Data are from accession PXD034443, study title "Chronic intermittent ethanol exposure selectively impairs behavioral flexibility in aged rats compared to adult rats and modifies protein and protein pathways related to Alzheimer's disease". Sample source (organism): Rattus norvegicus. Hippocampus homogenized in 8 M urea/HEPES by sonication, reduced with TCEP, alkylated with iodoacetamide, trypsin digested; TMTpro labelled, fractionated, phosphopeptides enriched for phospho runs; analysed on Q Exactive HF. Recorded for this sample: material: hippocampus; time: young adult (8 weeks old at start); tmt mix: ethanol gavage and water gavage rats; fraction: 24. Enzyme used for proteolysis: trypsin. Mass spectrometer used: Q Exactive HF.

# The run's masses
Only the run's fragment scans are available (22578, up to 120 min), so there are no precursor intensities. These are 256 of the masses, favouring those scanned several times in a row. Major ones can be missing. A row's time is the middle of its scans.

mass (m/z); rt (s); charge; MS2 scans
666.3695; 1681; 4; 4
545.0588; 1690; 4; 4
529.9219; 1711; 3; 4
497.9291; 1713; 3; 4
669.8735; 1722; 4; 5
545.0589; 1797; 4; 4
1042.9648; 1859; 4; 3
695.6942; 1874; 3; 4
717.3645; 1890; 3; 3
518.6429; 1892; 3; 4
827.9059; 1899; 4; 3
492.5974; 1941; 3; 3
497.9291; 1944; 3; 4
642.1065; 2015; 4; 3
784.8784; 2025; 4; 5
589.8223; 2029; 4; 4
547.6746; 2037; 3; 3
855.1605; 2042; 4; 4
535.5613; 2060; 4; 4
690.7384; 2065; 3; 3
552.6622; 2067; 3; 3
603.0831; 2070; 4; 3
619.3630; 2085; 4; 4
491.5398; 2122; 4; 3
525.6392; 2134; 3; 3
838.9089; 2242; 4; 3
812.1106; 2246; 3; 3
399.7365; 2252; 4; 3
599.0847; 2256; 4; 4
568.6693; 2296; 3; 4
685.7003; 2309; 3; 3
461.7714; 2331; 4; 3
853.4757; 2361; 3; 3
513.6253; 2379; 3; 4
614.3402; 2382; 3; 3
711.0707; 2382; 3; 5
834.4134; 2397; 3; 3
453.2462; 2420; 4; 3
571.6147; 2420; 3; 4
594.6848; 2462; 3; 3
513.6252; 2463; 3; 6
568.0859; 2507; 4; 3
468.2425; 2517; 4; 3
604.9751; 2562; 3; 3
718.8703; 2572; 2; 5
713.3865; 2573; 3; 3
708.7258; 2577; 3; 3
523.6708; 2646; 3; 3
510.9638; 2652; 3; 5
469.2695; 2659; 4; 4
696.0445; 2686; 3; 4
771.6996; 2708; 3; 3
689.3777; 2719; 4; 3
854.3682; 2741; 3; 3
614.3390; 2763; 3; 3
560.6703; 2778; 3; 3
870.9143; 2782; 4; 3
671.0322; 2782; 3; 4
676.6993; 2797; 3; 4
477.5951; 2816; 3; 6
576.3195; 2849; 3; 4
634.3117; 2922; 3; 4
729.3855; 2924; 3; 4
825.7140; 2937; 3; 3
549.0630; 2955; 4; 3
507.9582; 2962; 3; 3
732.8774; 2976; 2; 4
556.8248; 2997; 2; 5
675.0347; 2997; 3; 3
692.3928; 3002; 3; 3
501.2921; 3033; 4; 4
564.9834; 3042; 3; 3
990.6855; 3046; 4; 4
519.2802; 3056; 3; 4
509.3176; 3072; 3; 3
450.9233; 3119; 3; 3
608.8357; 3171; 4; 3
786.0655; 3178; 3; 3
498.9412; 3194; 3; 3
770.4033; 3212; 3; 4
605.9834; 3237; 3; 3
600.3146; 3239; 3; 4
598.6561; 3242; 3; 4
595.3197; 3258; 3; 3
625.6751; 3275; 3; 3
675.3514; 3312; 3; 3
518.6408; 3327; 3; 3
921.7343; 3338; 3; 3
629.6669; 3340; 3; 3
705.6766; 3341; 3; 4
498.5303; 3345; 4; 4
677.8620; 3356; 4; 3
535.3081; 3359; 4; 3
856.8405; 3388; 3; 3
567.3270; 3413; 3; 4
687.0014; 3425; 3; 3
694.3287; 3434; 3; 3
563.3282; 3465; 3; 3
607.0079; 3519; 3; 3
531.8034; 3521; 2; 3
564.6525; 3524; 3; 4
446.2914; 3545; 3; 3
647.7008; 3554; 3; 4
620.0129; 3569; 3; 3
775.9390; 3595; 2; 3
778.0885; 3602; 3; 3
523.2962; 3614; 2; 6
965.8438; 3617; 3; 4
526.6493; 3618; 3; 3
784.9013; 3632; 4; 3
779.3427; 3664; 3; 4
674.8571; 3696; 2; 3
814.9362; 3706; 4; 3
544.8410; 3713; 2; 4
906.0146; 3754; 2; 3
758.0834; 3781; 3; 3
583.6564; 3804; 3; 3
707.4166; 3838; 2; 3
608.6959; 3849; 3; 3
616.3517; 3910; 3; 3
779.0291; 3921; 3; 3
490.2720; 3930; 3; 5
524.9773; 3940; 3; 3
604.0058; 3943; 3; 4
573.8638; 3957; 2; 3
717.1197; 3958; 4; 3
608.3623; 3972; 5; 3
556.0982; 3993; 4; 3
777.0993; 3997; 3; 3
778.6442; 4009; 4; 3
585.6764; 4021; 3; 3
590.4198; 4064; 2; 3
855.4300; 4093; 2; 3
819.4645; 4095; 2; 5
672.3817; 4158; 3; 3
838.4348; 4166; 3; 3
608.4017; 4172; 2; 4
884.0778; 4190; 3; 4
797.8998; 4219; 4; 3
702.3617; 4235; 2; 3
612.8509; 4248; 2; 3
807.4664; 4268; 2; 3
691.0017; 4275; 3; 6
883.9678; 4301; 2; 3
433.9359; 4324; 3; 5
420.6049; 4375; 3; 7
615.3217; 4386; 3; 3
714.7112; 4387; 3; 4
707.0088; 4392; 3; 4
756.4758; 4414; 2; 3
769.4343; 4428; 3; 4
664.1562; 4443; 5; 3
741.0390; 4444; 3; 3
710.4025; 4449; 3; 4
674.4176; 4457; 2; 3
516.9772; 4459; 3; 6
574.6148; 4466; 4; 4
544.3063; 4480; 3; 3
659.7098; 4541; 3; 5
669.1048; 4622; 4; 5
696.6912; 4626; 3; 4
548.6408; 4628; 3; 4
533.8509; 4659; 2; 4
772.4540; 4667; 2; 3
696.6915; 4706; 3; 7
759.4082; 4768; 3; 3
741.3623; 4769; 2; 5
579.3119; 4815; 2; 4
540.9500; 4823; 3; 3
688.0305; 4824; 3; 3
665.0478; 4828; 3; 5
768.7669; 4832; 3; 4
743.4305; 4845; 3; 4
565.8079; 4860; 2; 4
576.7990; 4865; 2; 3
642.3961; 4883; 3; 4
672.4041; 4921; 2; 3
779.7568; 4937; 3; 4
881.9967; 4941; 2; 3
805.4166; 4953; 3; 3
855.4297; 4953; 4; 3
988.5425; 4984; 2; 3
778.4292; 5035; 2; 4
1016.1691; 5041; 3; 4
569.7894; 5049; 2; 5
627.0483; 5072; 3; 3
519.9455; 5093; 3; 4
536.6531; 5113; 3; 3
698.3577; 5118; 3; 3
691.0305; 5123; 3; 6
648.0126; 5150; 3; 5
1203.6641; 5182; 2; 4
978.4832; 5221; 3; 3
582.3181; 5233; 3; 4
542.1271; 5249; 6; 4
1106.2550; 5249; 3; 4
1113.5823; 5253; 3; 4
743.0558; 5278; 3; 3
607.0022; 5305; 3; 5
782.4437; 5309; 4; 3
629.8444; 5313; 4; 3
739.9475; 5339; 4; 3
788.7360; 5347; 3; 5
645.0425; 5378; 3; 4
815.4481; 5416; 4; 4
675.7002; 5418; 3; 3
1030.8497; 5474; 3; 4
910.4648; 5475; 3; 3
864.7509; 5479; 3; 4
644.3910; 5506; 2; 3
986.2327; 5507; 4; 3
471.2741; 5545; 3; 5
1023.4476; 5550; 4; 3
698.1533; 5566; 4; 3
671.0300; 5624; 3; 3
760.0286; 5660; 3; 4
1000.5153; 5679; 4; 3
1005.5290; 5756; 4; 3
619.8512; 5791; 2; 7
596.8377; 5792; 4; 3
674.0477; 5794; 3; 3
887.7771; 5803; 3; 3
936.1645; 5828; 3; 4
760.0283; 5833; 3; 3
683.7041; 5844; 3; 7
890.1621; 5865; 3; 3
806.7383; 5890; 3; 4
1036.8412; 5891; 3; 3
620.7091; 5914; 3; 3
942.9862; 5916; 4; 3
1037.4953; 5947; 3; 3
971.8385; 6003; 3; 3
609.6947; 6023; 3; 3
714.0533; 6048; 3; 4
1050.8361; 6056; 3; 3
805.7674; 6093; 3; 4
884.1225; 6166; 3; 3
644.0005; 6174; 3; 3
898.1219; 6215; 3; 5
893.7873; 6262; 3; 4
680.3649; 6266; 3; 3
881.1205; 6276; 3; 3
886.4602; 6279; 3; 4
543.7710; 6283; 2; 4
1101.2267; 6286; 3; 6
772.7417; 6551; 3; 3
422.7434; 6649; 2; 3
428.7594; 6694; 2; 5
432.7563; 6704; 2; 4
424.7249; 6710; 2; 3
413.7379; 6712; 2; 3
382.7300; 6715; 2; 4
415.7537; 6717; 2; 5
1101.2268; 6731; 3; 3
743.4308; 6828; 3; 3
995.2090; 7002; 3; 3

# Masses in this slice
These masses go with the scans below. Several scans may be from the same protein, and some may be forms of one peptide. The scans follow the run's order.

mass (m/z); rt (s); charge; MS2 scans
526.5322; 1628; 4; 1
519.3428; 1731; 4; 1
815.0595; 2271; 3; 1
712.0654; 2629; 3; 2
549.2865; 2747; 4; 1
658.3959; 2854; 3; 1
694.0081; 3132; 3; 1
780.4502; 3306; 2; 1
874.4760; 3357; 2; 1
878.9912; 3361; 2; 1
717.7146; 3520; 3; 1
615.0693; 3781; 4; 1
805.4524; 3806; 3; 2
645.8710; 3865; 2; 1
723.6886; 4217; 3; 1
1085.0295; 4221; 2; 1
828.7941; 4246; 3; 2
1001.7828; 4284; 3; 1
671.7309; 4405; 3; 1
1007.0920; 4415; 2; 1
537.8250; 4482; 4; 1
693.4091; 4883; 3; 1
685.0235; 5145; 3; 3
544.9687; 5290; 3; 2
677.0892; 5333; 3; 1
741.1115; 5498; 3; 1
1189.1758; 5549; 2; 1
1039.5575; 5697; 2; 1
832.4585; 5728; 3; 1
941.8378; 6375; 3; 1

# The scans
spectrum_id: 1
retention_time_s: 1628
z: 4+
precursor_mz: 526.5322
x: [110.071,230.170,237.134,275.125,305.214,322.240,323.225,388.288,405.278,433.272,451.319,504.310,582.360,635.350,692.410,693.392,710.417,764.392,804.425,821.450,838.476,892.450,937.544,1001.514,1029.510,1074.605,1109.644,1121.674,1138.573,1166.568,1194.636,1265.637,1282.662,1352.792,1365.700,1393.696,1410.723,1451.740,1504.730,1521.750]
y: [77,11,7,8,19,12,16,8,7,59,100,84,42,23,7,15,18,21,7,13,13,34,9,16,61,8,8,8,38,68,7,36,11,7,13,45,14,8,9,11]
Interpretation: (tmtpro)-QAMEQHHVQQMK(tmtpro)
Estimated confidence: 0.99
Protein: Myosin phosphatase Rho interacting protein (Mprip, A0A0G2JUR5)
Fragment matches:
m/z 451.32: y1
m/z 582.36: y2
m/z 710.42: y3
m/z 838.48: y4
m/z 937.54: y5
m/z 1074.61: y6
m/z 433.27: b1
m/z 504.31: b2
m/z 635.35: b3
m/z 764.39: b4
m/z 892.45: b5
m/z 1029.51: b6
m/z 1166.57: b7
m/z 1265.64: b8
m/z 1393.70: b9
m/z 1521.75: b10
m/z 692.41: y3-H2O
m/z 693.39: y3-NH3
m/z 821.45: y4-NH3
m/z 1194.64: y7-NH3
m/z 1451.74: y9-NH3
m/z 1504.73: b10-NH3
m/z 405.28: a1
m/z 1001.51: a6
m/z 1138.57: a7
m/z 1365.70: a9
m/z 237.13: HV internal
m/z 275.13: HH internal
m/z 110.07: imm. H
m/z 305.21: tag ion

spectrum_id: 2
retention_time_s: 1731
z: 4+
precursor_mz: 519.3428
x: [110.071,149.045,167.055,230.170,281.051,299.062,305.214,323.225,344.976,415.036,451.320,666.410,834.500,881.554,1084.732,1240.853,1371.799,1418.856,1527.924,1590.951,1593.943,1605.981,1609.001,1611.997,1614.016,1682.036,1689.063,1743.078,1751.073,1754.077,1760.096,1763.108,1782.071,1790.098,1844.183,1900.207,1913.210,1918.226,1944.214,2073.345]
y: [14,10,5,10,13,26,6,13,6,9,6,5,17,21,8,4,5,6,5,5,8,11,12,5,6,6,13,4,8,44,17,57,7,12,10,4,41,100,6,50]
Interpretation: (tmtpro)-AK(tmtpro)K(tmtpro)PAGSAK(tmtpro)
Estimated confidence: 0.90
Protein: H1.3 linker histone, cluster member (H4f3, M0R7B4)
Fragment matches:
m/z 451.32: y1
m/z 666.41: y4
m/z 834.50: y6
m/z 1240.85: b3
m/z 305.21: tag ion

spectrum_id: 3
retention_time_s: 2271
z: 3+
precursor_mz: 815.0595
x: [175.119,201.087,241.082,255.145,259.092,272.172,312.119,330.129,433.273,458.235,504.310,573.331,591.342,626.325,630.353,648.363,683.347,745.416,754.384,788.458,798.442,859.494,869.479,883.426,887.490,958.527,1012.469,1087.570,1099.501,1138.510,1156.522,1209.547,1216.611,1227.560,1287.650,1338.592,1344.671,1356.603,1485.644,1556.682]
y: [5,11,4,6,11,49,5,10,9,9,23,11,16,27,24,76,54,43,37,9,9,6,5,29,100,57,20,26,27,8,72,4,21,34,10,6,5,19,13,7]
Interpretation: (tmtpro)-GAASGPAAAEEAGSEEAGPAGEPR
Estimated confidence: 0.99
Protein: Potassium/sodium hyperpolarization-activated cyclic nucleotide-gated channel 2 (Hcn2, Q9JKA9)
Fragment matches:
m/z 175.12: y1
m/z 272.17: y2
m/z 458.24: y4
m/z 626.33: y6
m/z 683.35: y7
m/z 754.38: y8
m/z 883.43: y9
m/z 1012.47: y10
m/z 1099.50: y11
m/z 1156.52: y12
m/z 1227.56: y13
m/z 1356.60: y14
m/z 1485.64: y15
m/z 1556.68: y16
m/z 433.27: b2
m/z 504.31: b3
m/z 591.34: b4
m/z 648.36: b5
m/z 745.42: b6
m/z 887.49: b8
m/z 958.53: b9
m/z 1087.57: b10
m/z 1216.61: b11
m/z 1287.65: b12
m/z 1344.67: b13
m/z 255.15: y2-NH3
m/z 1138.51: y12-H2O
m/z 1209.55: y13-H2O
m/z 1338.59: y14-H2O
m/z 573.33: b4-H2O
m/z 630.35: b5-H2O
m/z 798.44: b7-H2O
m/z 869.48: b8-H2O
m/z 859.49: a8
m/z 201.09: AE internal
m/z 241.08: EE-H2O internal
m/z 259.09: EE internal
m/z 312.12: AEE-H2O internal
m/z 330.13: AEE internal

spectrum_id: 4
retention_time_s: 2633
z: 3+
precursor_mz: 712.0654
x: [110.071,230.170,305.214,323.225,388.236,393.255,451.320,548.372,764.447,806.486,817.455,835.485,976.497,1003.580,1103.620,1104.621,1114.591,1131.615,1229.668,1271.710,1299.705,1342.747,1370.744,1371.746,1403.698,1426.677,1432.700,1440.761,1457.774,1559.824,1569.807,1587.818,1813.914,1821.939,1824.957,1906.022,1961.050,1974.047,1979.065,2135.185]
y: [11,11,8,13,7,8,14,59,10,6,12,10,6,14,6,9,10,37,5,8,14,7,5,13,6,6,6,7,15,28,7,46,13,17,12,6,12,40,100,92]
Interpretation: (tmtpro)-MLREPAEPAASEPK(tmtpro)
Estimated confidence: 0.90
Protein: PDZ and LIM domain protein 4 (Pdlim4, M0R4H5)
Fragment matches:
m/z 451.32: y1
m/z 548.37: y2
m/z 764.45: y4
m/z 835.49: y5
m/z 1003.58: y7
m/z 1131.62: b7
m/z 1299.71: b9
m/z 1370.74: b10
m/z 1457.77: b11
m/z 817.46: b4-NH3
m/z 1114.59: b7-NH3
m/z 1103.62: a7
m/z 1271.71: a9
m/z 1342.75: a10
m/z 305.21: tag ion

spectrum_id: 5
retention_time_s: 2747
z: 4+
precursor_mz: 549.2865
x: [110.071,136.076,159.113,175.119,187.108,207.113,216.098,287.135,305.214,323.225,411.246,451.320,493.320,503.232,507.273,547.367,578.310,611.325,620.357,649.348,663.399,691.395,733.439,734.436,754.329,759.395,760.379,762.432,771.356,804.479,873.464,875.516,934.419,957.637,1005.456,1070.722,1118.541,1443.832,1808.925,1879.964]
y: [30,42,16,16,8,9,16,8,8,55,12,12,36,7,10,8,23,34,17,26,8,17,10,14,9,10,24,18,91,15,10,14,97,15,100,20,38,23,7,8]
Interpretation: (tmtpro)-VSQAASDLLAYC(cam)EAHVR
Estimated confidence: 0.90
Protein: Guanine nucleotide-binding protein subunit gamma (Gng4, A0A8I6AF64)
Fragment matches:
m/z 175.12: y1
m/z 411.25: y3
m/z 611.33: y5
m/z 771.36: y6
m/z 934.42: y7
m/z 1005.46: y8
m/z 503.23: y8^2
m/z 1118.54: y9
m/z 754.33: y6-NH3
m/z 216.10: SQ internal
m/z 287.14: SQA internal
m/z 110.07: imm. H
m/z 136.08: imm. Y
m/z 305.21: tag ion

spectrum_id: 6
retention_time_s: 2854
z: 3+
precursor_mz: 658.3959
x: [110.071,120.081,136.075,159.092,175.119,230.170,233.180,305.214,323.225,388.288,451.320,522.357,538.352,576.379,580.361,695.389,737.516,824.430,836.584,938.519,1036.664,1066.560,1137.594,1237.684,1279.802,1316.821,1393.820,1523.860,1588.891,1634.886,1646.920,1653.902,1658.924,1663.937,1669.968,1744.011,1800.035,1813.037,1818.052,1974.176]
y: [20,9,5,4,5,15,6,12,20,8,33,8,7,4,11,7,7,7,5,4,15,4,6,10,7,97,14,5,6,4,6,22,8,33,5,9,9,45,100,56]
Interpretation: (tmtpro)-K(tmtpro)VAELEDEK(tmtpro)
Estimated confidence: 0.99
Protein: Neuronal pentraxin-2 (Nptx2, P97738)
Fragment matches:
m/z 451.32: y1
m/z 580.36: y2
m/z 695.39: y3
m/z 824.43: y4
m/z 1066.56: y6
m/z 1137.59: y7
m/z 737.52: b1
m/z 836.58: b2
m/z 1036.66: b4
m/z 1393.82: b7
m/z 305.21: tag ion

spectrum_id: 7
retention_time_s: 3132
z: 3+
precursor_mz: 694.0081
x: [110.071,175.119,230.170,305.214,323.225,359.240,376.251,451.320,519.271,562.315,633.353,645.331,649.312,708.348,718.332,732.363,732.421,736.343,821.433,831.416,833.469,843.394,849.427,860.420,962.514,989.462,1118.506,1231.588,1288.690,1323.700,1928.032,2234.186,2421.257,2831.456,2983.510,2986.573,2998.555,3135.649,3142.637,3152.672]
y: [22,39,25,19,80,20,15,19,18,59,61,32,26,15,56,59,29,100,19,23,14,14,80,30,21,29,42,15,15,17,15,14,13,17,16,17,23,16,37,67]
Interpretation: (tmtpro)-DDNSLIEEQSGNDLAR
Estimated confidence: 0.99
Protein: Short transient receptor potential channel 4 (Trpc4, O35119)
Fragment matches:
m/z 175.12: y1
m/z 359.24: y3
m/z 645.33: y6
m/z 732.36: y7
m/z 860.42: y8
m/z 989.46: y9
m/z 1118.51: y10
m/z 1231.59: y11
m/z 649.31: b3
m/z 736.34: b4
m/z 849.43: b5
m/z 962.51: b6
m/z 843.39: y8-NH3
m/z 718.33: b4-H2O
m/z 831.42: b5-H2O
m/z 708.35: a4
m/z 821.43: a5
m/z 305.21: tag ion

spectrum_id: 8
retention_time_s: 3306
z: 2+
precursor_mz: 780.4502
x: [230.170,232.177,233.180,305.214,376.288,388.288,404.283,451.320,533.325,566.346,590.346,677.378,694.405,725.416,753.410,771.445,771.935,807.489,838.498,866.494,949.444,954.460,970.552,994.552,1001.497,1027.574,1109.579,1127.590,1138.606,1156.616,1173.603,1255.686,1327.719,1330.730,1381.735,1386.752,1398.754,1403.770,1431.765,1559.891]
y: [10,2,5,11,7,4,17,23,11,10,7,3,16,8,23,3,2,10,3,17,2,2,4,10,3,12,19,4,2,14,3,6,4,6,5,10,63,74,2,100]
Interpretation: (tmtpro)-VEGYIQDK(tmtpro)
Estimated confidence: 0.99
Protein: Oxysterol-binding protein-related protein 1 (Osbpl1a, Q8K4M9)
Fragment matches:
m/z 451.32: y1
m/z 566.35: y2
m/z 694.41: y3
m/z 807.49: y4
m/z 970.55: y5
m/z 1027.57: y6
m/z 1156.62: y7
m/z 404.28: b1
m/z 533.33: b2
m/z 590.35: b3
m/z 753.41: b4
m/z 866.49: b5
m/z 994.55: b6
m/z 1109.58: b7
m/z 677.38: y3-NH3
m/z 1138.61: y7-H2O
m/z 376.29: a1
m/z 725.42: a4
m/z 838.50: a5
m/z 771.45: prec-H2O^2
m/z 771.94: prec-NH3^2
m/z 1559.89: prec
m/z 305.21: tag ion

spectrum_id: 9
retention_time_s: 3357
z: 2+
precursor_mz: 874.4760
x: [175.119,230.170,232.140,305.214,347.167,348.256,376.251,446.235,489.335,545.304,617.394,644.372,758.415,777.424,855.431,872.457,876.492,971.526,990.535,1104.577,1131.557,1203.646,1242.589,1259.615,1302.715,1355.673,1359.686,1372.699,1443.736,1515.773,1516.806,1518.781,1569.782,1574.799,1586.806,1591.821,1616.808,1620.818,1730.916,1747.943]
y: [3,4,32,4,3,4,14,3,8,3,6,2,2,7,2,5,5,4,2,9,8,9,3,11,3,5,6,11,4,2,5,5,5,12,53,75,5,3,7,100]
Interpretation: (tmtpro)-AIQC(cam)VNNVVVDGR
Estimated confidence: 0.99
Protein: CCR4-NOT transcription complex, subunit 4 (Cnot4, A0ABZ3NNF0)
Fragment matches:
m/z 175.12: y1
m/z 232.14: y2
m/z 347.17: y3
m/z 446.24: y4
m/z 545.30: y5
m/z 644.37: y6
m/z 758.42: y7
m/z 872.46: y8
m/z 971.53: y9
m/z 1131.56: y10
m/z 1259.62: y11
m/z 1372.70: y12
m/z 376.25: b1
m/z 489.34: b2
m/z 617.39: b3
m/z 777.42: b4
m/z 876.49: b5
m/z 990.54: b6
m/z 1104.58: b7
m/z 1203.65: b8
m/z 1302.72: b9
m/z 1516.81: b11
m/z 855.43: y8-NH3
m/z 1242.59: y11-NH3
m/z 1355.67: y12-NH3
m/z 348.26: a1
m/z 1747.94: prec
m/z 305.21: tag ion

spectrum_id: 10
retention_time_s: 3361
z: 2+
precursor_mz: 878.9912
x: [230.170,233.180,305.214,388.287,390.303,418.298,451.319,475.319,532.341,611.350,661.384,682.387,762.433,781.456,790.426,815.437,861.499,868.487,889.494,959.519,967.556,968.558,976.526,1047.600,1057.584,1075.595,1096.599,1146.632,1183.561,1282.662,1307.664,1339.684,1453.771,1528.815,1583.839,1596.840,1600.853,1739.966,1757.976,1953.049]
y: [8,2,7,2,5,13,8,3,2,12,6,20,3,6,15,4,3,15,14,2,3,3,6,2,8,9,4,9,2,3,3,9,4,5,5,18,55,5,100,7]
Interpretation: (tmtpro)-LGGEEVSVAC(cam)K(tmtpro)
Estimated confidence: 0.99
Protein: Alpha-2-HS-glycoprotein (Ahsg, P24090)
Fragment matches:
m/z 451.32: y1
m/z 611.35: y2
m/z 682.39: y3
m/z 781.46: y4
m/z 868.49: y5
m/z 967.56: y6
m/z 1096.60: y7
m/z 1282.66: y9
m/z 1339.68: y10
m/z 418.30: b1
m/z 475.32: b2
m/z 532.34: b3
m/z 661.38: b4
m/z 790.43: b5
m/z 889.49: b6
m/z 976.53: b7
m/z 1075.60: b8
m/z 1146.63: b9
m/z 1057.58: b8-H2O
m/z 390.30: a1
m/z 762.43: a5
m/z 861.50: a6
m/z 1047.60: a8
m/z 305.21: tag ion

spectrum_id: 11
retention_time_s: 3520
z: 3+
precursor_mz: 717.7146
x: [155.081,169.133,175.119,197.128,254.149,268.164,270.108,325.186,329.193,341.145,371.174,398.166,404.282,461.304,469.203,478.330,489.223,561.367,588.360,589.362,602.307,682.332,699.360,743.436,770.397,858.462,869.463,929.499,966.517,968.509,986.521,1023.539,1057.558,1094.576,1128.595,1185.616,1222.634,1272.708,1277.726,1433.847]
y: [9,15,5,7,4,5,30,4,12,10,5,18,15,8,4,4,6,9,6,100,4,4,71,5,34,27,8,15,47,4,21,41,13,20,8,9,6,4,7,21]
Interpretation: (tmtpro)-VGQPGDAGAAGPVAPLC(cam)PGR
Estimated confidence: 0.99
Protein: Alpha-2-HS-glycoprotein (Ahsg, P24090)
Fragment matches:
m/z 175.12: y1
m/z 329.19: y3
m/z 489.22: y4
m/z 602.31: y5
m/z 699.36: y6
m/z 770.40: y7
m/z 869.46: y8
m/z 966.52: y9
m/z 1023.54: y10
m/z 1094.58: y11
m/z 1222.63: y13
m/z 404.28: b1
m/z 461.30: b2
m/z 589.36: b3
m/z 743.44: b5
m/z 858.46: b6
m/z 929.50: b7
m/z 986.52: b8
m/z 1057.56: b9
m/z 1128.60: b10
m/z 1185.62: b11
m/z 682.33: y6-NH3
m/z 968.51: b8-H2O
m/z 561.37: a3
m/z 155.08: PG internal
m/z 169.13: PV-CO internal
m/z 197.13: PV internal
m/z 254.15: GPV internal
m/z 268.16: PVA internal
m/z 270.11: PGD internal
m/z 325.19: AGPV internal
m/z 341.15: PGDA internal
m/z 371.17: PLC(cam) internal
m/z 398.17: QPGD internal
m/z 469.20: PGDAGA internal

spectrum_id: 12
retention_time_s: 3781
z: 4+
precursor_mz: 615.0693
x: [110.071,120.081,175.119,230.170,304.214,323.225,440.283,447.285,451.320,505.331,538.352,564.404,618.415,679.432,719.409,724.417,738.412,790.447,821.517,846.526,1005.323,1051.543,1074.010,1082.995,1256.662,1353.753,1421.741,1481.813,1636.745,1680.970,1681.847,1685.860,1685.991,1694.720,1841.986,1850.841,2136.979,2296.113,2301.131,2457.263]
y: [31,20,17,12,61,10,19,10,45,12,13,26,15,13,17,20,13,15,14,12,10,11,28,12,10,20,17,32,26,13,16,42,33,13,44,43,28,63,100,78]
Interpretation: (tmtpro)-VTLLDGSEYGC(cam)DVDK(tmtpro)R plus a sodium ion in place of a proton (+21.982 Da), site not determined
Estimated confidence: 0.40
Protein: Erythrocyte membrane protein band 4.1-like 3 (Epb41l3, A6KF70), if the peptide is right
Fragment matches:
m/z 175.12: y1
m/z 304.21: y2^2
m/z 821.52: y4
m/z 505.33: b2
m/z 618.42: b3
m/z 1636.75: b12
m/z 1850.84: b14
m/z 2457.26: prec

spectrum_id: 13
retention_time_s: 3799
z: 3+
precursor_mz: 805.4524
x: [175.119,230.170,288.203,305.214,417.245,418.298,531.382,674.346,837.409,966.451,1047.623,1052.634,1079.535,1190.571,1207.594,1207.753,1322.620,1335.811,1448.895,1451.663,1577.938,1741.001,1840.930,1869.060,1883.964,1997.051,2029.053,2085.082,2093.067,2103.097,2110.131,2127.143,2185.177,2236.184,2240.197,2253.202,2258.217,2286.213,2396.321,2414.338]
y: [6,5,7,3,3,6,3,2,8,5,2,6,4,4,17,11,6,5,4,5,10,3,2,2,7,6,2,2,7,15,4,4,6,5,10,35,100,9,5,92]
Interpretation: (tmtpro)-LIK(tmtpro)EDQLEYQEELR
Estimated confidence: 0.99
Protein: Dedicator of cytokinesis 10 (Dock10, A0ABK0KZN9)
Fragment matches:
m/z 175.12: y1
m/z 288.20: y2
m/z 417.25: y3
m/z 674.35: y5
m/z 837.41: y6
m/z 966.45: y7
m/z 1079.54: y8
m/z 1207.59: y9
m/z 1322.62: y10
m/z 1451.66: y11
m/z 1883.96: y12
m/z 1997.05: y13
m/z 418.30: b1
m/z 531.38: b2
m/z 1207.75: b5
m/z 1335.81: b6
m/z 1448.90: b7
m/z 1577.94: b8
m/z 1741.00: b9
m/z 1869.06: b10
m/z 2127.14: b12
m/z 1190.57: y9-NH3
m/z 2110.13: b12-NH3
m/z 2414.34: prec
m/z 305.21: tag ion

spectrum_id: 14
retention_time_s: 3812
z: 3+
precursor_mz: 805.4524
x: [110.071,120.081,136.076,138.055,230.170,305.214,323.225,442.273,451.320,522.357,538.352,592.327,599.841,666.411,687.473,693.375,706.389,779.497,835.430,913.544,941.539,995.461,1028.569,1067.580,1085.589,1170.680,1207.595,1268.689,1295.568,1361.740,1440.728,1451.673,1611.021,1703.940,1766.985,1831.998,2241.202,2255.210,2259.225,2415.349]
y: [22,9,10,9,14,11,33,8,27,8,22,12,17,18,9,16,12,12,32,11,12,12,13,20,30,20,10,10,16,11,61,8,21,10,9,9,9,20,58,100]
Interpretation: (tmtpro)-LIK(tmtpro)EDQLEYQEELR
Estimated confidence: 0.60
Protein: Dedicator of cytokinesis 10 (Dock10, A0ABK0KZN9), if the peptide is right
Fragment matches:
m/z 1207.60: y9
m/z 1451.67: y11
m/z 538.35: b4-NH3^2
m/z 136.08: imm. Y
m/z 305.21: tag ion

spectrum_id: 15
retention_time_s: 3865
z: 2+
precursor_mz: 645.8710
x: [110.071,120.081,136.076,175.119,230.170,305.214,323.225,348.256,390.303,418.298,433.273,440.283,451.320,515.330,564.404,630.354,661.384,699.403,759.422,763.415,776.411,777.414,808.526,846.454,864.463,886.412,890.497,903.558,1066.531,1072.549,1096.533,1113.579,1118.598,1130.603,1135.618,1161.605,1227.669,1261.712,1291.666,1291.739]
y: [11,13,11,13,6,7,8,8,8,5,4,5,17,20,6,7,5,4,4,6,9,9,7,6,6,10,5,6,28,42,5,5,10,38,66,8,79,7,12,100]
Interpretation: (tmtpro)-QLDDLLNR
Estimated confidence: 0.90
Protein: Valine--tRNA ligase, mitochondrial (Vars2, Q6MG21)
Fragment matches:
m/z 175.12: y1
m/z 515.33: y4
m/z 630.35: y5
m/z 433.27: b1
m/z 661.38: b3
m/z 776.41: b4
m/z 305.21: tag ion

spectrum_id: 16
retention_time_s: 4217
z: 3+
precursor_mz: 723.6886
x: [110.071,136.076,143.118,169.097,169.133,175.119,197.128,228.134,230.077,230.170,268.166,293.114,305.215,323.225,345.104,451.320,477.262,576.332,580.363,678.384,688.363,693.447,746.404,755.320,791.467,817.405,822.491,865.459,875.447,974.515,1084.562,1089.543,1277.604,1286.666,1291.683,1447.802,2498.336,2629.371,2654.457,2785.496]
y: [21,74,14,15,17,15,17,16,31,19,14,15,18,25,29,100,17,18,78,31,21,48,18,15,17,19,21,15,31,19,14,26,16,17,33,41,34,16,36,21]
Interpretation: NDDVDPVAASAEYELEK(tmtpro)
Estimated confidence: 0.90
Protein: Neurabin-1 (Ppp1r9a, O35867)
Fragment matches:
m/z 451.32: y1
m/z 580.36: y2
m/z 693.45: y3
m/z 822.49: y4
m/z 230.08: b2
m/z 345.10: b3
m/z 755.32: b7
m/z 268.17: PVA internal
m/z 136.08: imm. Y
m/z 305.22: tag ion

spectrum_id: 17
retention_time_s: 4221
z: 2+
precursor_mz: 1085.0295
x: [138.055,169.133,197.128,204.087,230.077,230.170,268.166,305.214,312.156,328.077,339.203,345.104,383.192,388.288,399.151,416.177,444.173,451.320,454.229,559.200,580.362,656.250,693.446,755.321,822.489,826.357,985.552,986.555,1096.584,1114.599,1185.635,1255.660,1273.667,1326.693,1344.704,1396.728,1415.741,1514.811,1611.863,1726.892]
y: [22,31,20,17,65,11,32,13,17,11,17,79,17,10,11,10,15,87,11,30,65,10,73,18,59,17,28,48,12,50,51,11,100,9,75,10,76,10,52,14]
Same neutral mass as scan 16, at another charge and at about the same time. The peaks in common include scan 16's b2, b3, b7, y1, y2, y3 and y4.
Interpretation: NDDVDPVAASAEYELEK(tmtpro)
Estimated confidence: 0.99
Protein: Neurabin-1 (Ppp1r9a, O35867)
Fragment matches:
m/z 451.32: y1
m/z 580.36: y2
m/z 693.45: y3
m/z 822.49: y4
m/z 985.55: y5
m/z 1114.60: y6
m/z 1185.64: y7
m/z 230.08: b2
m/z 345.10: b3
m/z 444.17: b4
m/z 559.20: b5
m/z 656.25: b6
m/z 755.32: b7
m/z 826.36: b8
m/z 1096.58: y6-H2O
m/z 1396.73: y10-H2O
m/z 328.08: b3-NH3
m/z 416.18: a4
m/z 169.13: PV-CO internal
m/z 197.13: PV internal
m/z 268.17: PVA internal
m/z 312.16: VDP internal
m/z 339.20: PVAA internal
m/z 383.19: DPVA internal
m/z 305.21: tag ion

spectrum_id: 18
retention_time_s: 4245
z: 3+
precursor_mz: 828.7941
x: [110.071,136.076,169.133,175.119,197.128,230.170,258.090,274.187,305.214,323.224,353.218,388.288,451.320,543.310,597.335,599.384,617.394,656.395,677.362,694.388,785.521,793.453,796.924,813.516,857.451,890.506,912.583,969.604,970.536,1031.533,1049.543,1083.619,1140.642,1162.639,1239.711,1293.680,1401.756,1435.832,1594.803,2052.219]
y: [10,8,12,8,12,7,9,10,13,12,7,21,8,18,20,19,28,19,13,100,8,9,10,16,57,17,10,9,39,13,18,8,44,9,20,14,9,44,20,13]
Interpretation: EDSTPSK(tmtpro)PVVGIIYPPPEVR
Estimated confidence: 0.99
Protein: Splicing factor 3A subunit 1 (Sf3a1, D3ZQM0)
Fragment matches:
m/z 175.12: y1
m/z 274.19: y2
m/z 597.34: y5
m/z 694.39: y6
m/z 857.45: y7
m/z 970.54: y8
m/z 1083.62: y9
m/z 1140.64: y10
m/z 1239.71: y11
m/z 1435.83: y13
m/z 2052.22: y16
m/z 1049.54: b7
m/z 1401.76: b11
m/z 677.36: y6-NH3
m/z 1031.53: b7-H2O
m/z 169.13: PV-CO internal
m/z 197.13: PV internal
m/z 353.22: PVVG internal
m/z 599.38: PSK(tmtpro)-H2O internal
m/z 617.39: PSK(tmtpro) internal
m/z 813.52: PSK(tmtpro)PV internal
m/z 912.58: PSK(tmtpro)PVV internal
m/z 136.08: imm. Y
m/z 305.21: tag ion

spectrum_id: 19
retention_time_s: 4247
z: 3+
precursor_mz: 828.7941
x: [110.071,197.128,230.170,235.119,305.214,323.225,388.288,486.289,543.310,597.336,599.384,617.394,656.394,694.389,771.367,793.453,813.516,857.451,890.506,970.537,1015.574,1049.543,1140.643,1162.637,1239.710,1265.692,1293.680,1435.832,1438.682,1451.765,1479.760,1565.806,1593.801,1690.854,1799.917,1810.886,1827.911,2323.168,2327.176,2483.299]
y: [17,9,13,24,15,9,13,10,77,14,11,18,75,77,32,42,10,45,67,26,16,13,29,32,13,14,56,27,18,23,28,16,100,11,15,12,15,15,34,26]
The same precursor as scan 18 and at about the same time. The peaks in common include scan 18's b7, y5, y6, y7, y8, y10, y11 and y13.
Interpretation: EDSTPSK(tmtpro)PVVGIIYPPPEVR
Estimated confidence: 0.90
Protein: Splicing factor 3A subunit 1 (Sf3a1, D3ZQM0)
Fragment matches:
m/z 597.34: y5
m/z 694.39: y6
m/z 857.45: y7
m/z 970.54: y8
m/z 1140.64: y10
m/z 1239.71: y11
m/z 1435.83: y13
m/z 1049.54: b7
m/z 599.38: PSK(tmtpro)-H2O internal
m/z 617.39: PSK(tmtpro) internal
m/z 813.52: PSK(tmtpro)PV internal
m/z 305.21: tag ion

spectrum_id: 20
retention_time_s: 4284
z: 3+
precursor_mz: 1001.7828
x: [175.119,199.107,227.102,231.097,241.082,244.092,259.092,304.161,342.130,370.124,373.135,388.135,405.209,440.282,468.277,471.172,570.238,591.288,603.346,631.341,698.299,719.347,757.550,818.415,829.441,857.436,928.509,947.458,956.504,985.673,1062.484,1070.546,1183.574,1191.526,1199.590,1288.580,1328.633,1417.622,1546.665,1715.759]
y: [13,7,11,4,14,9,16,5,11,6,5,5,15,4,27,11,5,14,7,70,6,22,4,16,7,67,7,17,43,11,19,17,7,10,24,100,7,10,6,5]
Interpretation: (tmtpro)-YYPEVNEEEEEPEDEVQWTER
Estimated confidence: 0.99
Protein: Kinesin-like protein KIF1A (Kif1a, F1M4A4)
Fragment matches:
m/z 175.12: y1
m/z 304.16: y2
m/z 405.21: y3
m/z 591.29: y4
m/z 719.35: y5
m/z 818.42: y6
m/z 947.46: y7
m/z 1062.48: y8
m/z 1191.53: y9
m/z 1288.58: y10
m/z 1417.62: y11
m/z 1546.67: y12
m/z 468.28: b1
m/z 631.34: b2
m/z 857.44: b4
m/z 956.50: b5
m/z 1070.55: b6
m/z 1199.59: b7
m/z 1328.63: b8
m/z 1715.76: b11
m/z 440.28: a1
m/z 603.35: a2
m/z 829.44: a4
m/z 928.51: a5
m/z 199.11: PE-CO internal
m/z 227.10: PE internal
m/z 231.10: TE internal
m/z 241.08: EE-H2O internal
m/z 244.09: NE internal
m/z 259.09: EE internal
m/z 342.13: PED internal
m/z 370.12: EEE-H2O internal
m/z 373.14: NEE internal
m/z 388.14: EEE internal
m/z 471.17: EPED internal
m/z 570.24: PEDEV internal
m/z 698.30: PEVNEE internal

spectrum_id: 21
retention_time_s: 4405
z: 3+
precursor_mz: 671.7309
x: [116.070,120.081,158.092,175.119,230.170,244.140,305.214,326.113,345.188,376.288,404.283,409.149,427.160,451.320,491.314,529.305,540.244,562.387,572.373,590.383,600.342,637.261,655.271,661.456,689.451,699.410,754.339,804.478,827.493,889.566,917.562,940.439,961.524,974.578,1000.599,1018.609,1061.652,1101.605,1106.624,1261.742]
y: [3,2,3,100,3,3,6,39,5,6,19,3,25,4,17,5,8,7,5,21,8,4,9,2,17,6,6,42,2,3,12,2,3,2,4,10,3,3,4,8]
Interpretation: (tmtpro)-SHAVFNIIFTQK(tmtpro)
Estimated confidence: 0.90
Protein: Kinesin-like protein KIF1A (Kif1a, F1M4A4)
Fragment matches:
m/z 451.32: y1
m/z 827.49: y4
m/z 529.31: b2
m/z 600.34: b3
m/z 699.41: b4
m/z 120.08: imm. F
m/z 305.21: tag ion

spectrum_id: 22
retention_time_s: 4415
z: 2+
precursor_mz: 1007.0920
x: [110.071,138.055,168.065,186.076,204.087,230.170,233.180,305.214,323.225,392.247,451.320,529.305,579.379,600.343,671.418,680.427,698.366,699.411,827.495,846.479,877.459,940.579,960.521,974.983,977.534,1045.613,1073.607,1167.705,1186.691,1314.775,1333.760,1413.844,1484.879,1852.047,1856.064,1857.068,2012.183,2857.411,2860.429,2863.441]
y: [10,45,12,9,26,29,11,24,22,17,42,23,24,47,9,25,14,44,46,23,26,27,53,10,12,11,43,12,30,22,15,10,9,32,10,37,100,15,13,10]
Same neutral mass as scan 21, at another charge and at about the same time. The peaks in common include that scan's b2, b3, b4, y1 and y4.
Interpretation: (tmtpro)-SHAVFNIIFTQK(tmtpro)
Estimated confidence: 0.99
Protein: Kinesin-like protein KIF1A (Kif1a, F1M4A4)
Fragment matches:
m/z 451.32: y1
m/z 579.38: y2
m/z 680.43: y3
m/z 827.50: y4
m/z 940.58: y5
m/z 1167.71: y7
m/z 1314.78: y8
m/z 1413.84: y9
m/z 1484.88: y10
m/z 392.25: b1
m/z 529.31: b2
m/z 600.34: b3
m/z 699.41: b4
m/z 846.48: b5
m/z 960.52: b6
m/z 1073.61: b7
m/z 1186.69: b8
m/z 1333.76: b9
m/z 671.42: a4
m/z 1045.61: a7
m/z 110.07: imm. H
m/z 305.21: tag ion

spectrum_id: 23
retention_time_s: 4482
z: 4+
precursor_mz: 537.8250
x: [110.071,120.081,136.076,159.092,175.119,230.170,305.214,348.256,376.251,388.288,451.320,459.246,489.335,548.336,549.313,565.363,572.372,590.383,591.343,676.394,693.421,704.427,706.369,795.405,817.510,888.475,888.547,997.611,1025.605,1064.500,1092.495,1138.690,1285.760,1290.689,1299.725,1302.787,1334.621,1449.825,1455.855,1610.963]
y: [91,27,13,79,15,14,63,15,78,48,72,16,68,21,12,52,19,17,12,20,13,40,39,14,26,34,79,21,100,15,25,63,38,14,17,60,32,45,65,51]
Interpretation: (tmtpro)-ALTGGIAHLFK(ac)QNK(tmtpro)
Estimated confidence: 0.90
Protein: Dihydrolipoyl dehydrogenase, mitochondrial (Dld, Q6P6R2)
Fragment matches:
m/z 451.32: y1
m/z 565.36: y2
m/z 693.42: y3
m/z 376.25: b1
m/z 489.34: b2
m/z 590.38: b3
m/z 704.43: b5
m/z 817.51: b6
m/z 888.55: b7
m/z 1025.61: b8
m/z 1138.69: b9
m/z 1285.76: b10
m/z 1455.86: b11
m/z 548.34: y2-NH3
m/z 676.39: y3-NH3
m/z 572.37: b3-H2O
m/z 348.26: a1
m/z 997.61: a8
m/z 110.07: imm. H
m/z 120.08: imm. F
m/z 305.21: tag ion

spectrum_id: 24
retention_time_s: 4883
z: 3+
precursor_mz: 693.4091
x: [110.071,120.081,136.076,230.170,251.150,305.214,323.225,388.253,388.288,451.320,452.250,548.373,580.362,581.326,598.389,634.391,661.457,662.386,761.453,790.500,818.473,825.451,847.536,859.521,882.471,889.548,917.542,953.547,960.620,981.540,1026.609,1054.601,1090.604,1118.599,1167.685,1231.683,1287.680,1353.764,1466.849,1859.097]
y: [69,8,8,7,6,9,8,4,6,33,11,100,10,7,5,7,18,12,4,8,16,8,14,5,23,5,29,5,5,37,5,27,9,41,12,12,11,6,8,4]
Interpretation: (tmtpro)-M(ox)PLYGVHLWLPK(tmtpro)
Estimated confidence: 0.99
Protein: NADH-ubiquinone oxidoreductase chain 4 (Mt-nd4, P05508)
Fragment matches:
m/z 451.32: y1
m/z 548.37: y2
m/z 661.46: y3
m/z 847.54: y4
m/z 960.62: y5
m/z 452.25: b1
m/z 662.39: b3
m/z 825.45: b4
m/z 882.47: b5
m/z 981.54: b6
m/z 1118.60: b7
m/z 1231.68: b8
m/z 598.39: b3-CH4SO
m/z 761.45: b4-CH4SO
m/z 818.47: b5-CH4SO
m/z 917.54: b6-CH4SO
m/z 1054.60: b7-CH4SO
m/z 1167.69: b8-CH4SO
m/z 1353.76: b9-CH4SO
m/z 1466.85: b10-CH4SO
m/z 634.39: a3
m/z 953.55: a6
m/z 1090.60: a7
m/z 251.15: HL internal
m/z 110.07: imm. H
m/z 136.08: imm. Y
m/z 305.21: tag ion

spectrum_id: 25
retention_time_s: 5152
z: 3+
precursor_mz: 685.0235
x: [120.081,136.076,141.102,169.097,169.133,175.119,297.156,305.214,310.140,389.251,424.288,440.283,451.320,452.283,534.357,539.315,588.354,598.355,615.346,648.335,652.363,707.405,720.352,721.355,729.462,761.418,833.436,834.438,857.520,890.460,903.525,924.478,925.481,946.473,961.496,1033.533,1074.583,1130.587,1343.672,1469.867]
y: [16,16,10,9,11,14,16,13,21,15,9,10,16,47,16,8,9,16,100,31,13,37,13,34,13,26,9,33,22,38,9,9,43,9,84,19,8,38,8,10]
Interpretation: (tmtpro)-FYPPDPAQLSEDITR
Estimated confidence: 0.99
Protein: Erythrocyte membrane protein band 4.1-like 3 (Epb41l3, A6KF70)
Fragment matches:
m/z 175.12: y1
m/z 389.25: y3
m/z 720.35: y6
m/z 833.44: y7
m/z 961.50: y8
m/z 452.28: b1
m/z 615.35: b2
m/z 924.48: b5
m/z 424.29: a1
m/z 297.16: PAQ internal
m/z 310.14: PPD internal
m/z 120.08: imm. F
m/z 136.08: imm. Y
m/z 305.21: tag ion

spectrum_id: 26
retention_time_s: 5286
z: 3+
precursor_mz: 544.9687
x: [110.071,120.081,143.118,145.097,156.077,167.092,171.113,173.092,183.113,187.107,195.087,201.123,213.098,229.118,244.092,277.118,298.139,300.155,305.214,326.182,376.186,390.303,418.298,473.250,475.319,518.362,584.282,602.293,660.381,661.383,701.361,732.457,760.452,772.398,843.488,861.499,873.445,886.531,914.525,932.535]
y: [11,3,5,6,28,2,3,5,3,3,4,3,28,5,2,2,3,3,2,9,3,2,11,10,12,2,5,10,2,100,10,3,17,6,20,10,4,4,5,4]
Interpretation: (tmtpro)-LGADVTAVEFLGH
Estimated confidence: 0.99
Protein: Dihydrolipoyl dehydrogenase, mitochondrial (Dld, Q6P6R2)
Fragment matches:
m/z 156.08: y1
m/z 213.10: y2
m/z 326.18: y3
m/z 473.25: y4
m/z 602.29: y5
m/z 701.36: y6
m/z 772.40: y7
m/z 873.45: y8
m/z 418.30: b1
m/z 475.32: b2
m/z 661.38: b4
m/z 760.45: b5
m/z 861.50: b6
m/z 932.54: b7
m/z 195.09: y2-H2O
m/z 584.28: y5-H2O
m/z 843.49: b6-H2O
m/z 914.53: b7-H2O
m/z 390.30: a1
m/z 518.36: a3
m/z 732.46: a5
m/z 143.12: AV-CO internal
m/z 145.10: TA-CO internal
m/z 171.11: AV internal
m/z 173.09: TA internal
m/z 183.11: VT-H2O internal
m/z 201.12: VT internal
m/z 229.12: VE internal
m/z 244.09: GAD internal
m/z 277.12: EF internal
m/z 300.16: AVE internal
m/z 376.19: VEF internal
m/z 110.07: imm. H
m/z 120.08: imm. F
m/z 305.21: tag ion

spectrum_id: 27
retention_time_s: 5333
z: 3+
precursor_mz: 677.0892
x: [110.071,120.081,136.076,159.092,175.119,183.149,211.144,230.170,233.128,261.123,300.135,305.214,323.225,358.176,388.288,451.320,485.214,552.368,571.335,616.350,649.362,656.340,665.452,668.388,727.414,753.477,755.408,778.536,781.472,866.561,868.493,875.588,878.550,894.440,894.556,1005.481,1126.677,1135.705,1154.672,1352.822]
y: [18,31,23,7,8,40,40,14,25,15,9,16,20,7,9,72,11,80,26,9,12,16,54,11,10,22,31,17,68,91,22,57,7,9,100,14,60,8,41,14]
Interpretation: RFPVAPLIPYPLITK(tmtpro)
Estimated confidence: 0.99
Protein: RNA-binding protein 25 (Rbm25, A0A8I6GMR5)
Fragment matches:
m/z 451.32: y1
m/z 552.37: y2
m/z 665.45: y3
m/z 778.54: y4
m/z 875.59: y5
m/z 1135.71: y7
m/z 571.34: b5
m/z 668.39: b6
m/z 781.47: b7
m/z 894.56: b8
m/z 1154.67: b10
m/z 753.48: a7
m/z 866.56: a8
m/z 1126.68: a10
m/z 183.15: PL-CO internal
m/z 211.14: PL internal
m/z 233.13: PY-CO internal
m/z 261.12: PY internal
m/z 358.18: PYP internal
m/z 120.08: imm. F
m/z 136.08: imm. Y
m/z 305.21: tag ion

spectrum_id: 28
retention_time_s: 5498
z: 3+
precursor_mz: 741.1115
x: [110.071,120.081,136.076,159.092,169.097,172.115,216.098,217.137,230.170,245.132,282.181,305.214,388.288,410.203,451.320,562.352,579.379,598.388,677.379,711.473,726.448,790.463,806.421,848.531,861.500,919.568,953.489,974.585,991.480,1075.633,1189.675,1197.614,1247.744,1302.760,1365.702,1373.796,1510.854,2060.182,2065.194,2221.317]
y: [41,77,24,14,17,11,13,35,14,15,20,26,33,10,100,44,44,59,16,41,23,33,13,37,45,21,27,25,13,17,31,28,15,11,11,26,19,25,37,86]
Interpretation: (tmtpro)-SAVK(succ)ALTGGIAHLFK(tmtpro)
Estimated confidence: 0.90
Protein: Dihydrolipoyl dehydrogenase, mitochondrial (Dld, Q6P6R2)
Fragment matches:
m/z 451.32: y1
m/z 598.39: y2
m/z 711.47: y3
m/z 848.53: y4
m/z 919.57: y5
m/z 1247.74: y9
m/z 562.35: b3
m/z 790.46: b4
m/z 861.50: b5
m/z 974.59: b6
m/z 1075.63: b7
m/z 1189.68: b9
m/z 1302.76: b10
m/z 1373.80: b11
m/z 1510.85: b12
m/z 2221.32: prec
m/z 216.10: TGG internal
m/z 110.07: imm. H
m/z 120.08: imm. F
m/z 305.21: tag ion

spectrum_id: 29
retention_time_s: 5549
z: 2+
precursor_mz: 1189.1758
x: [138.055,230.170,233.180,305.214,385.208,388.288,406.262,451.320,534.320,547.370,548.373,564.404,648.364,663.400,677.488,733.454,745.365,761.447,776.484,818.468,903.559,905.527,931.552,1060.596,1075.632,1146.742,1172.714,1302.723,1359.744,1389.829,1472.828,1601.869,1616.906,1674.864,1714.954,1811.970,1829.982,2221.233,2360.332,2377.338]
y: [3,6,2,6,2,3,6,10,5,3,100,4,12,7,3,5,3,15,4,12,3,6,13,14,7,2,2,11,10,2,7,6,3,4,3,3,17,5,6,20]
Interpretation: (tmtpro)-TQNLGLEELGIELDPK(tmtpro)
Estimated confidence: 0.99
Protein: Dihydrolipoyl dehydrogenase, mitochondrial (Dld, Q6P6R2)
Fragment matches:
m/z 451.32: y1
m/z 548.37: y2
m/z 663.40: y3
m/z 776.48: y4
m/z 905.53: y5
m/z 1075.63: y7
m/z 1616.91: y12
m/z 406.26: b1
m/z 534.32: b2
m/z 648.36: b3
m/z 761.45: b4
m/z 818.47: b5
m/z 931.55: b6
m/z 1060.60: b7
m/z 1302.72: b9
m/z 1359.74: b10
m/z 1472.83: b11
m/z 1601.87: b12
m/z 1714.95: b13
m/z 1829.98: b14
m/z 1811.97: b14-H2O
m/z 733.45: a4
m/z 903.56: a6
m/z 2377.34: prec
m/z 305.21: tag ion

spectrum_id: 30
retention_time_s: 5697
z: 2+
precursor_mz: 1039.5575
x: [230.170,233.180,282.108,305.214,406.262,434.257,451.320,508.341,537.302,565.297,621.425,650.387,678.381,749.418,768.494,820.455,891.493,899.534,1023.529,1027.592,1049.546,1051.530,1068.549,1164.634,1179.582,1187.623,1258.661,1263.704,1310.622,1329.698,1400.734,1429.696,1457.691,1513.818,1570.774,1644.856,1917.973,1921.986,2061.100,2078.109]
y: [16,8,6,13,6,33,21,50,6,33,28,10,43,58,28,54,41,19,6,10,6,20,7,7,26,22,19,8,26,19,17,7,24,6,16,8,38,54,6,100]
Interpretation: (tmtpro)-EMLAAAC(cam)QMFLGK(tmtpro)
Estimated confidence: 0.99
Protein: Flotillin-1 (Flot1, Q9Z1E1)
Fragment matches:
m/z 451.32: y1
m/z 508.34: y2
m/z 621.43: y3
m/z 768.49: y4
m/z 899.53: y5
m/z 1027.59: y6
m/z 1187.62: y7
m/z 1258.66: y8
m/z 1329.70: y9
m/z 1400.73: y10
m/z 1513.82: y11
m/z 1644.86: y12
m/z 434.26: b1
m/z 565.30: b2
m/z 678.38: b3
m/z 749.42: b4
m/z 820.46: b5
m/z 891.49: b6
m/z 1051.53: b7
m/z 1179.58: b8
m/z 1310.62: b9
m/z 1457.69: b10
m/z 1570.77: b11
m/z 406.26: a1
m/z 537.30: a2
m/z 650.39: a3
m/z 1023.53: a7
m/z 1429.70: a10
m/z 2078.11: prec
m/z 305.21: tag ion

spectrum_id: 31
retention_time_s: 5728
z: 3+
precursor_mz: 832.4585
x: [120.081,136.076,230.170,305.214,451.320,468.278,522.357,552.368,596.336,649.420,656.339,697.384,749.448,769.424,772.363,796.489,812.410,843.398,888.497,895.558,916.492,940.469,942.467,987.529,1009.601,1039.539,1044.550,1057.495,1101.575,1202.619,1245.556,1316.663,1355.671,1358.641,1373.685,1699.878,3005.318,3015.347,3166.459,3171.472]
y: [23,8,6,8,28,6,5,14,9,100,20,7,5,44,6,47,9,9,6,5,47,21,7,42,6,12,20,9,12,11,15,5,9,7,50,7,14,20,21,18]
Interpretation: (tmtpro)-YGMLFAGGTNGLNVFPTK(tmtpro)
Estimated confidence: 0.99
Protein: Nucleoporin 214 (Nup214, D4ACK1)
Fragment matches:
m/z 451.32: y1
m/z 552.37: y2
m/z 649.42: y3
m/z 796.49: y4
m/z 895.56: y5
m/z 1009.60: y6
m/z 468.28: b1
m/z 656.34: b3
m/z 769.42: b4
m/z 916.49: b5
m/z 987.53: b6
m/z 1044.55: b7
m/z 1101.58: b8
m/z 1202.62: b9
m/z 1316.66: b10
m/z 1373.69: b11
m/z 1699.88: b14
m/z 1355.67: b11-H2O
m/z 888.50: a5
m/z 120.08: imm. F
m/z 136.08: imm. Y
m/z 305.21: tag ion

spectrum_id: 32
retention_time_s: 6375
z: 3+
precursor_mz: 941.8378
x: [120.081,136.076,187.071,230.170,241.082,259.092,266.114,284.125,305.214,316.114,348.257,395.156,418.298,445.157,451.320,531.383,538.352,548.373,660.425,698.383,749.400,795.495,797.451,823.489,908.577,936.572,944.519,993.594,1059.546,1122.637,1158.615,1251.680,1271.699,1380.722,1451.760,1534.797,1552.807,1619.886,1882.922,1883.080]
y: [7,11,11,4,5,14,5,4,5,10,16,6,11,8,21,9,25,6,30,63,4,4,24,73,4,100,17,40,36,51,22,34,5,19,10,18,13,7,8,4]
Interpretation: (tmtpro)-IIEYIGEEEATLVDFVC(cam)SK(tmtpro)
Estimated confidence: 0.99
Protein: RNA-binding protein 25 (Rbm25, A0A8I6GMR5)
Fragment matches:
m/z 451.32: y1
m/z 538.35: y2
m/z 698.38: y3
m/z 797.45: y4
m/z 944.52: y5
m/z 1059.55: y6
m/z 1158.62: y7
m/z 1271.70: y8
m/z 418.30: b1
m/z 531.38: b2
m/z 660.43: b3
m/z 823.49: b4
m/z 936.57: b5
m/z 993.59: b6
m/z 1122.64: b7
m/z 1251.68: b8
m/z 1380.72: b9
m/z 1451.76: b10
m/z 1552.81: b11
m/z 1534.80: b11-H2O
m/z 795.50: a4
m/z 908.58: a5
m/z 187.07: GE internal
m/z 241.08: EE-H2O internal
m/z 259.09: EE internal
m/z 316.11: GEE internal
m/z 445.16: GEEE internal
m/z 120.08: imm. F
m/z 136.08: imm. Y
m/z 305.21: tag ion

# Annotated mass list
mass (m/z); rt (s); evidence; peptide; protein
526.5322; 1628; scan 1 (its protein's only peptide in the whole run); (tmtpro)-QAMEQHHVQQMK(tmtpro); Mprip (rests on one peptide)
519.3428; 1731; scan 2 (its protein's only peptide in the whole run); (tmtpro)-AK(tmtpro)K(tmtpro)PAGSAK(tmtpro); H4f3 (rests on one peptide)
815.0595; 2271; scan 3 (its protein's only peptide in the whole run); (tmtpro)-GAASGPAAAEEAGSEEAGPAGEPR; Hcn2 (rests on one peptide)
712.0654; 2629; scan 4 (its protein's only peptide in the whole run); (tmtpro)-MLREPAEPAASEPK(tmtpro); Pdlim4 (rests on one peptide)
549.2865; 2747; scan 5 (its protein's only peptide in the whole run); (tmtpro)-VSQAASDLLAYC(cam)EAHVR; Gng4 (rests on one peptide)
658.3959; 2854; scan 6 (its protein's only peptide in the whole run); (tmtpro)-K(tmtpro)VAELEDEK(tmtpro); Nptx2 (rests on one peptide)
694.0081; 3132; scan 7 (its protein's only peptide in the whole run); (tmtpro)-DDNSLIEEQSGNDLAR; Trpc4 (rests on one peptide)
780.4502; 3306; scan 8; (tmtpro)-VEGYIQDK(tmtpro); Osbpl1a
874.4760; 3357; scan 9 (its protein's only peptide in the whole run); (tmtpro)-AIQC(cam)VNNVVVDGR; Cnot4 (rests on one peptide)
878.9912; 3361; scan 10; (tmtpro)-LGGEEVSVAC(cam)K(tmtpro); Ahsg
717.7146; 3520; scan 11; (tmtpro)-VGQPGDAGAAGPVAPLC(cam)PGR; Ahsg
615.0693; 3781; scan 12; (tmtpro)-VTLLDGSEYGC(cam)DVDK(tmtpro)R with a sodium ion in place of a proton (+21.982 Da); the site is not settled (only a guess); Epb41l3, if the peptide is right
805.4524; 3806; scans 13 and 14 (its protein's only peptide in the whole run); (tmtpro)-LIK(tmtpro)EDQLEYQEELR; Dock10 (rests on one peptide)
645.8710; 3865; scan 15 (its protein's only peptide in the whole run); (tmtpro)-QLDDLLNR; Vars2 (rests on one peptide)
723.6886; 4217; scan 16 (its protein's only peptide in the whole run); NDDVDPVAASAEYELEK(tmtpro); Ppp1r9a (rests on one peptide)
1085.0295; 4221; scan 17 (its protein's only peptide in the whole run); NDDVDPVAASAEYELEK(tmtpro); Ppp1r9a (rests on one peptide)
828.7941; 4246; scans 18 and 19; EDSTPSK(tmtpro)PVVGIIYPPPEVR; Sf3a1
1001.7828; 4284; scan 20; (tmtpro)-YYPEVNEEEEEPEDEVQWTER; Kif1a
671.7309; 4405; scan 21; (tmtpro)-SHAVFNIIFTQK(tmtpro); Kif1a
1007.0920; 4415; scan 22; (tmtpro)-SHAVFNIIFTQK(tmtpro); Kif1a
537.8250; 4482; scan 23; (tmtpro)-ALTGGIAHLFK(ac)QNK(tmtpro); Dld
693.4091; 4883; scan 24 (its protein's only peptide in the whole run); (tmtpro)-M(ox)PLYGVHLWLPK(tmtpro); Mt-nd4 (rests on one peptide)
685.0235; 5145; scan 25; (tmtpro)-FYPPDPAQLSEDITR; Epb41l3
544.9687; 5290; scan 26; (tmtpro)-LGADVTAVEFLGH; Dld
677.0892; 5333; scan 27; RFPVAPLIPYPLITK(tmtpro); Rbm25
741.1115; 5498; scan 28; (tmtpro)-SAVK(succ)ALTGGIAHLFK(tmtpro); Dld
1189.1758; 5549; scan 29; (tmtpro)-TQNLGLEELGIELDPK(tmtpro); Dld
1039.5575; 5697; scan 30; (tmtpro)-EMLAAAC(cam)QMFLGK(tmtpro); Flot1
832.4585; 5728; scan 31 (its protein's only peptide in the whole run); (tmtpro)-YGMLFAGGTNGLNVFPTK(tmtpro); Nup214 (rests on one peptide)
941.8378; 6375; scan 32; (tmtpro)-IIEYIGEEEATLVDFVC(cam)SK(tmtpro); Rbm25

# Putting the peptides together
- Scans 10 and 11: 2 peptides of Alpha-2-HS-glycoprotein (Ahsg, P24090). These scans cover residues 238-248 and 327-346 of its 352 residues.
- Scans 20, 21 and 22: 2 peptides of Kinesin-like protein KIF1A (Kif1a, F1M4A4). These scans cover residues 217-228 and 691-711 of its 1707 residues.
- Scans 23, 26, 28 and 29: 4 peptides of Dihydrolipoyl dehydrogenase, mitochondrial (Dld, Q6P6R2). These scans cover residues 129-146, 235-247 and 319-334 of its 509 residues.
- Scans 27 and 32: 2 peptides of RNA-binding protein 25 (Rbm25, A0A8I6GMR5). These scans cover residues 265-279 and 791-809 of its 855 residues.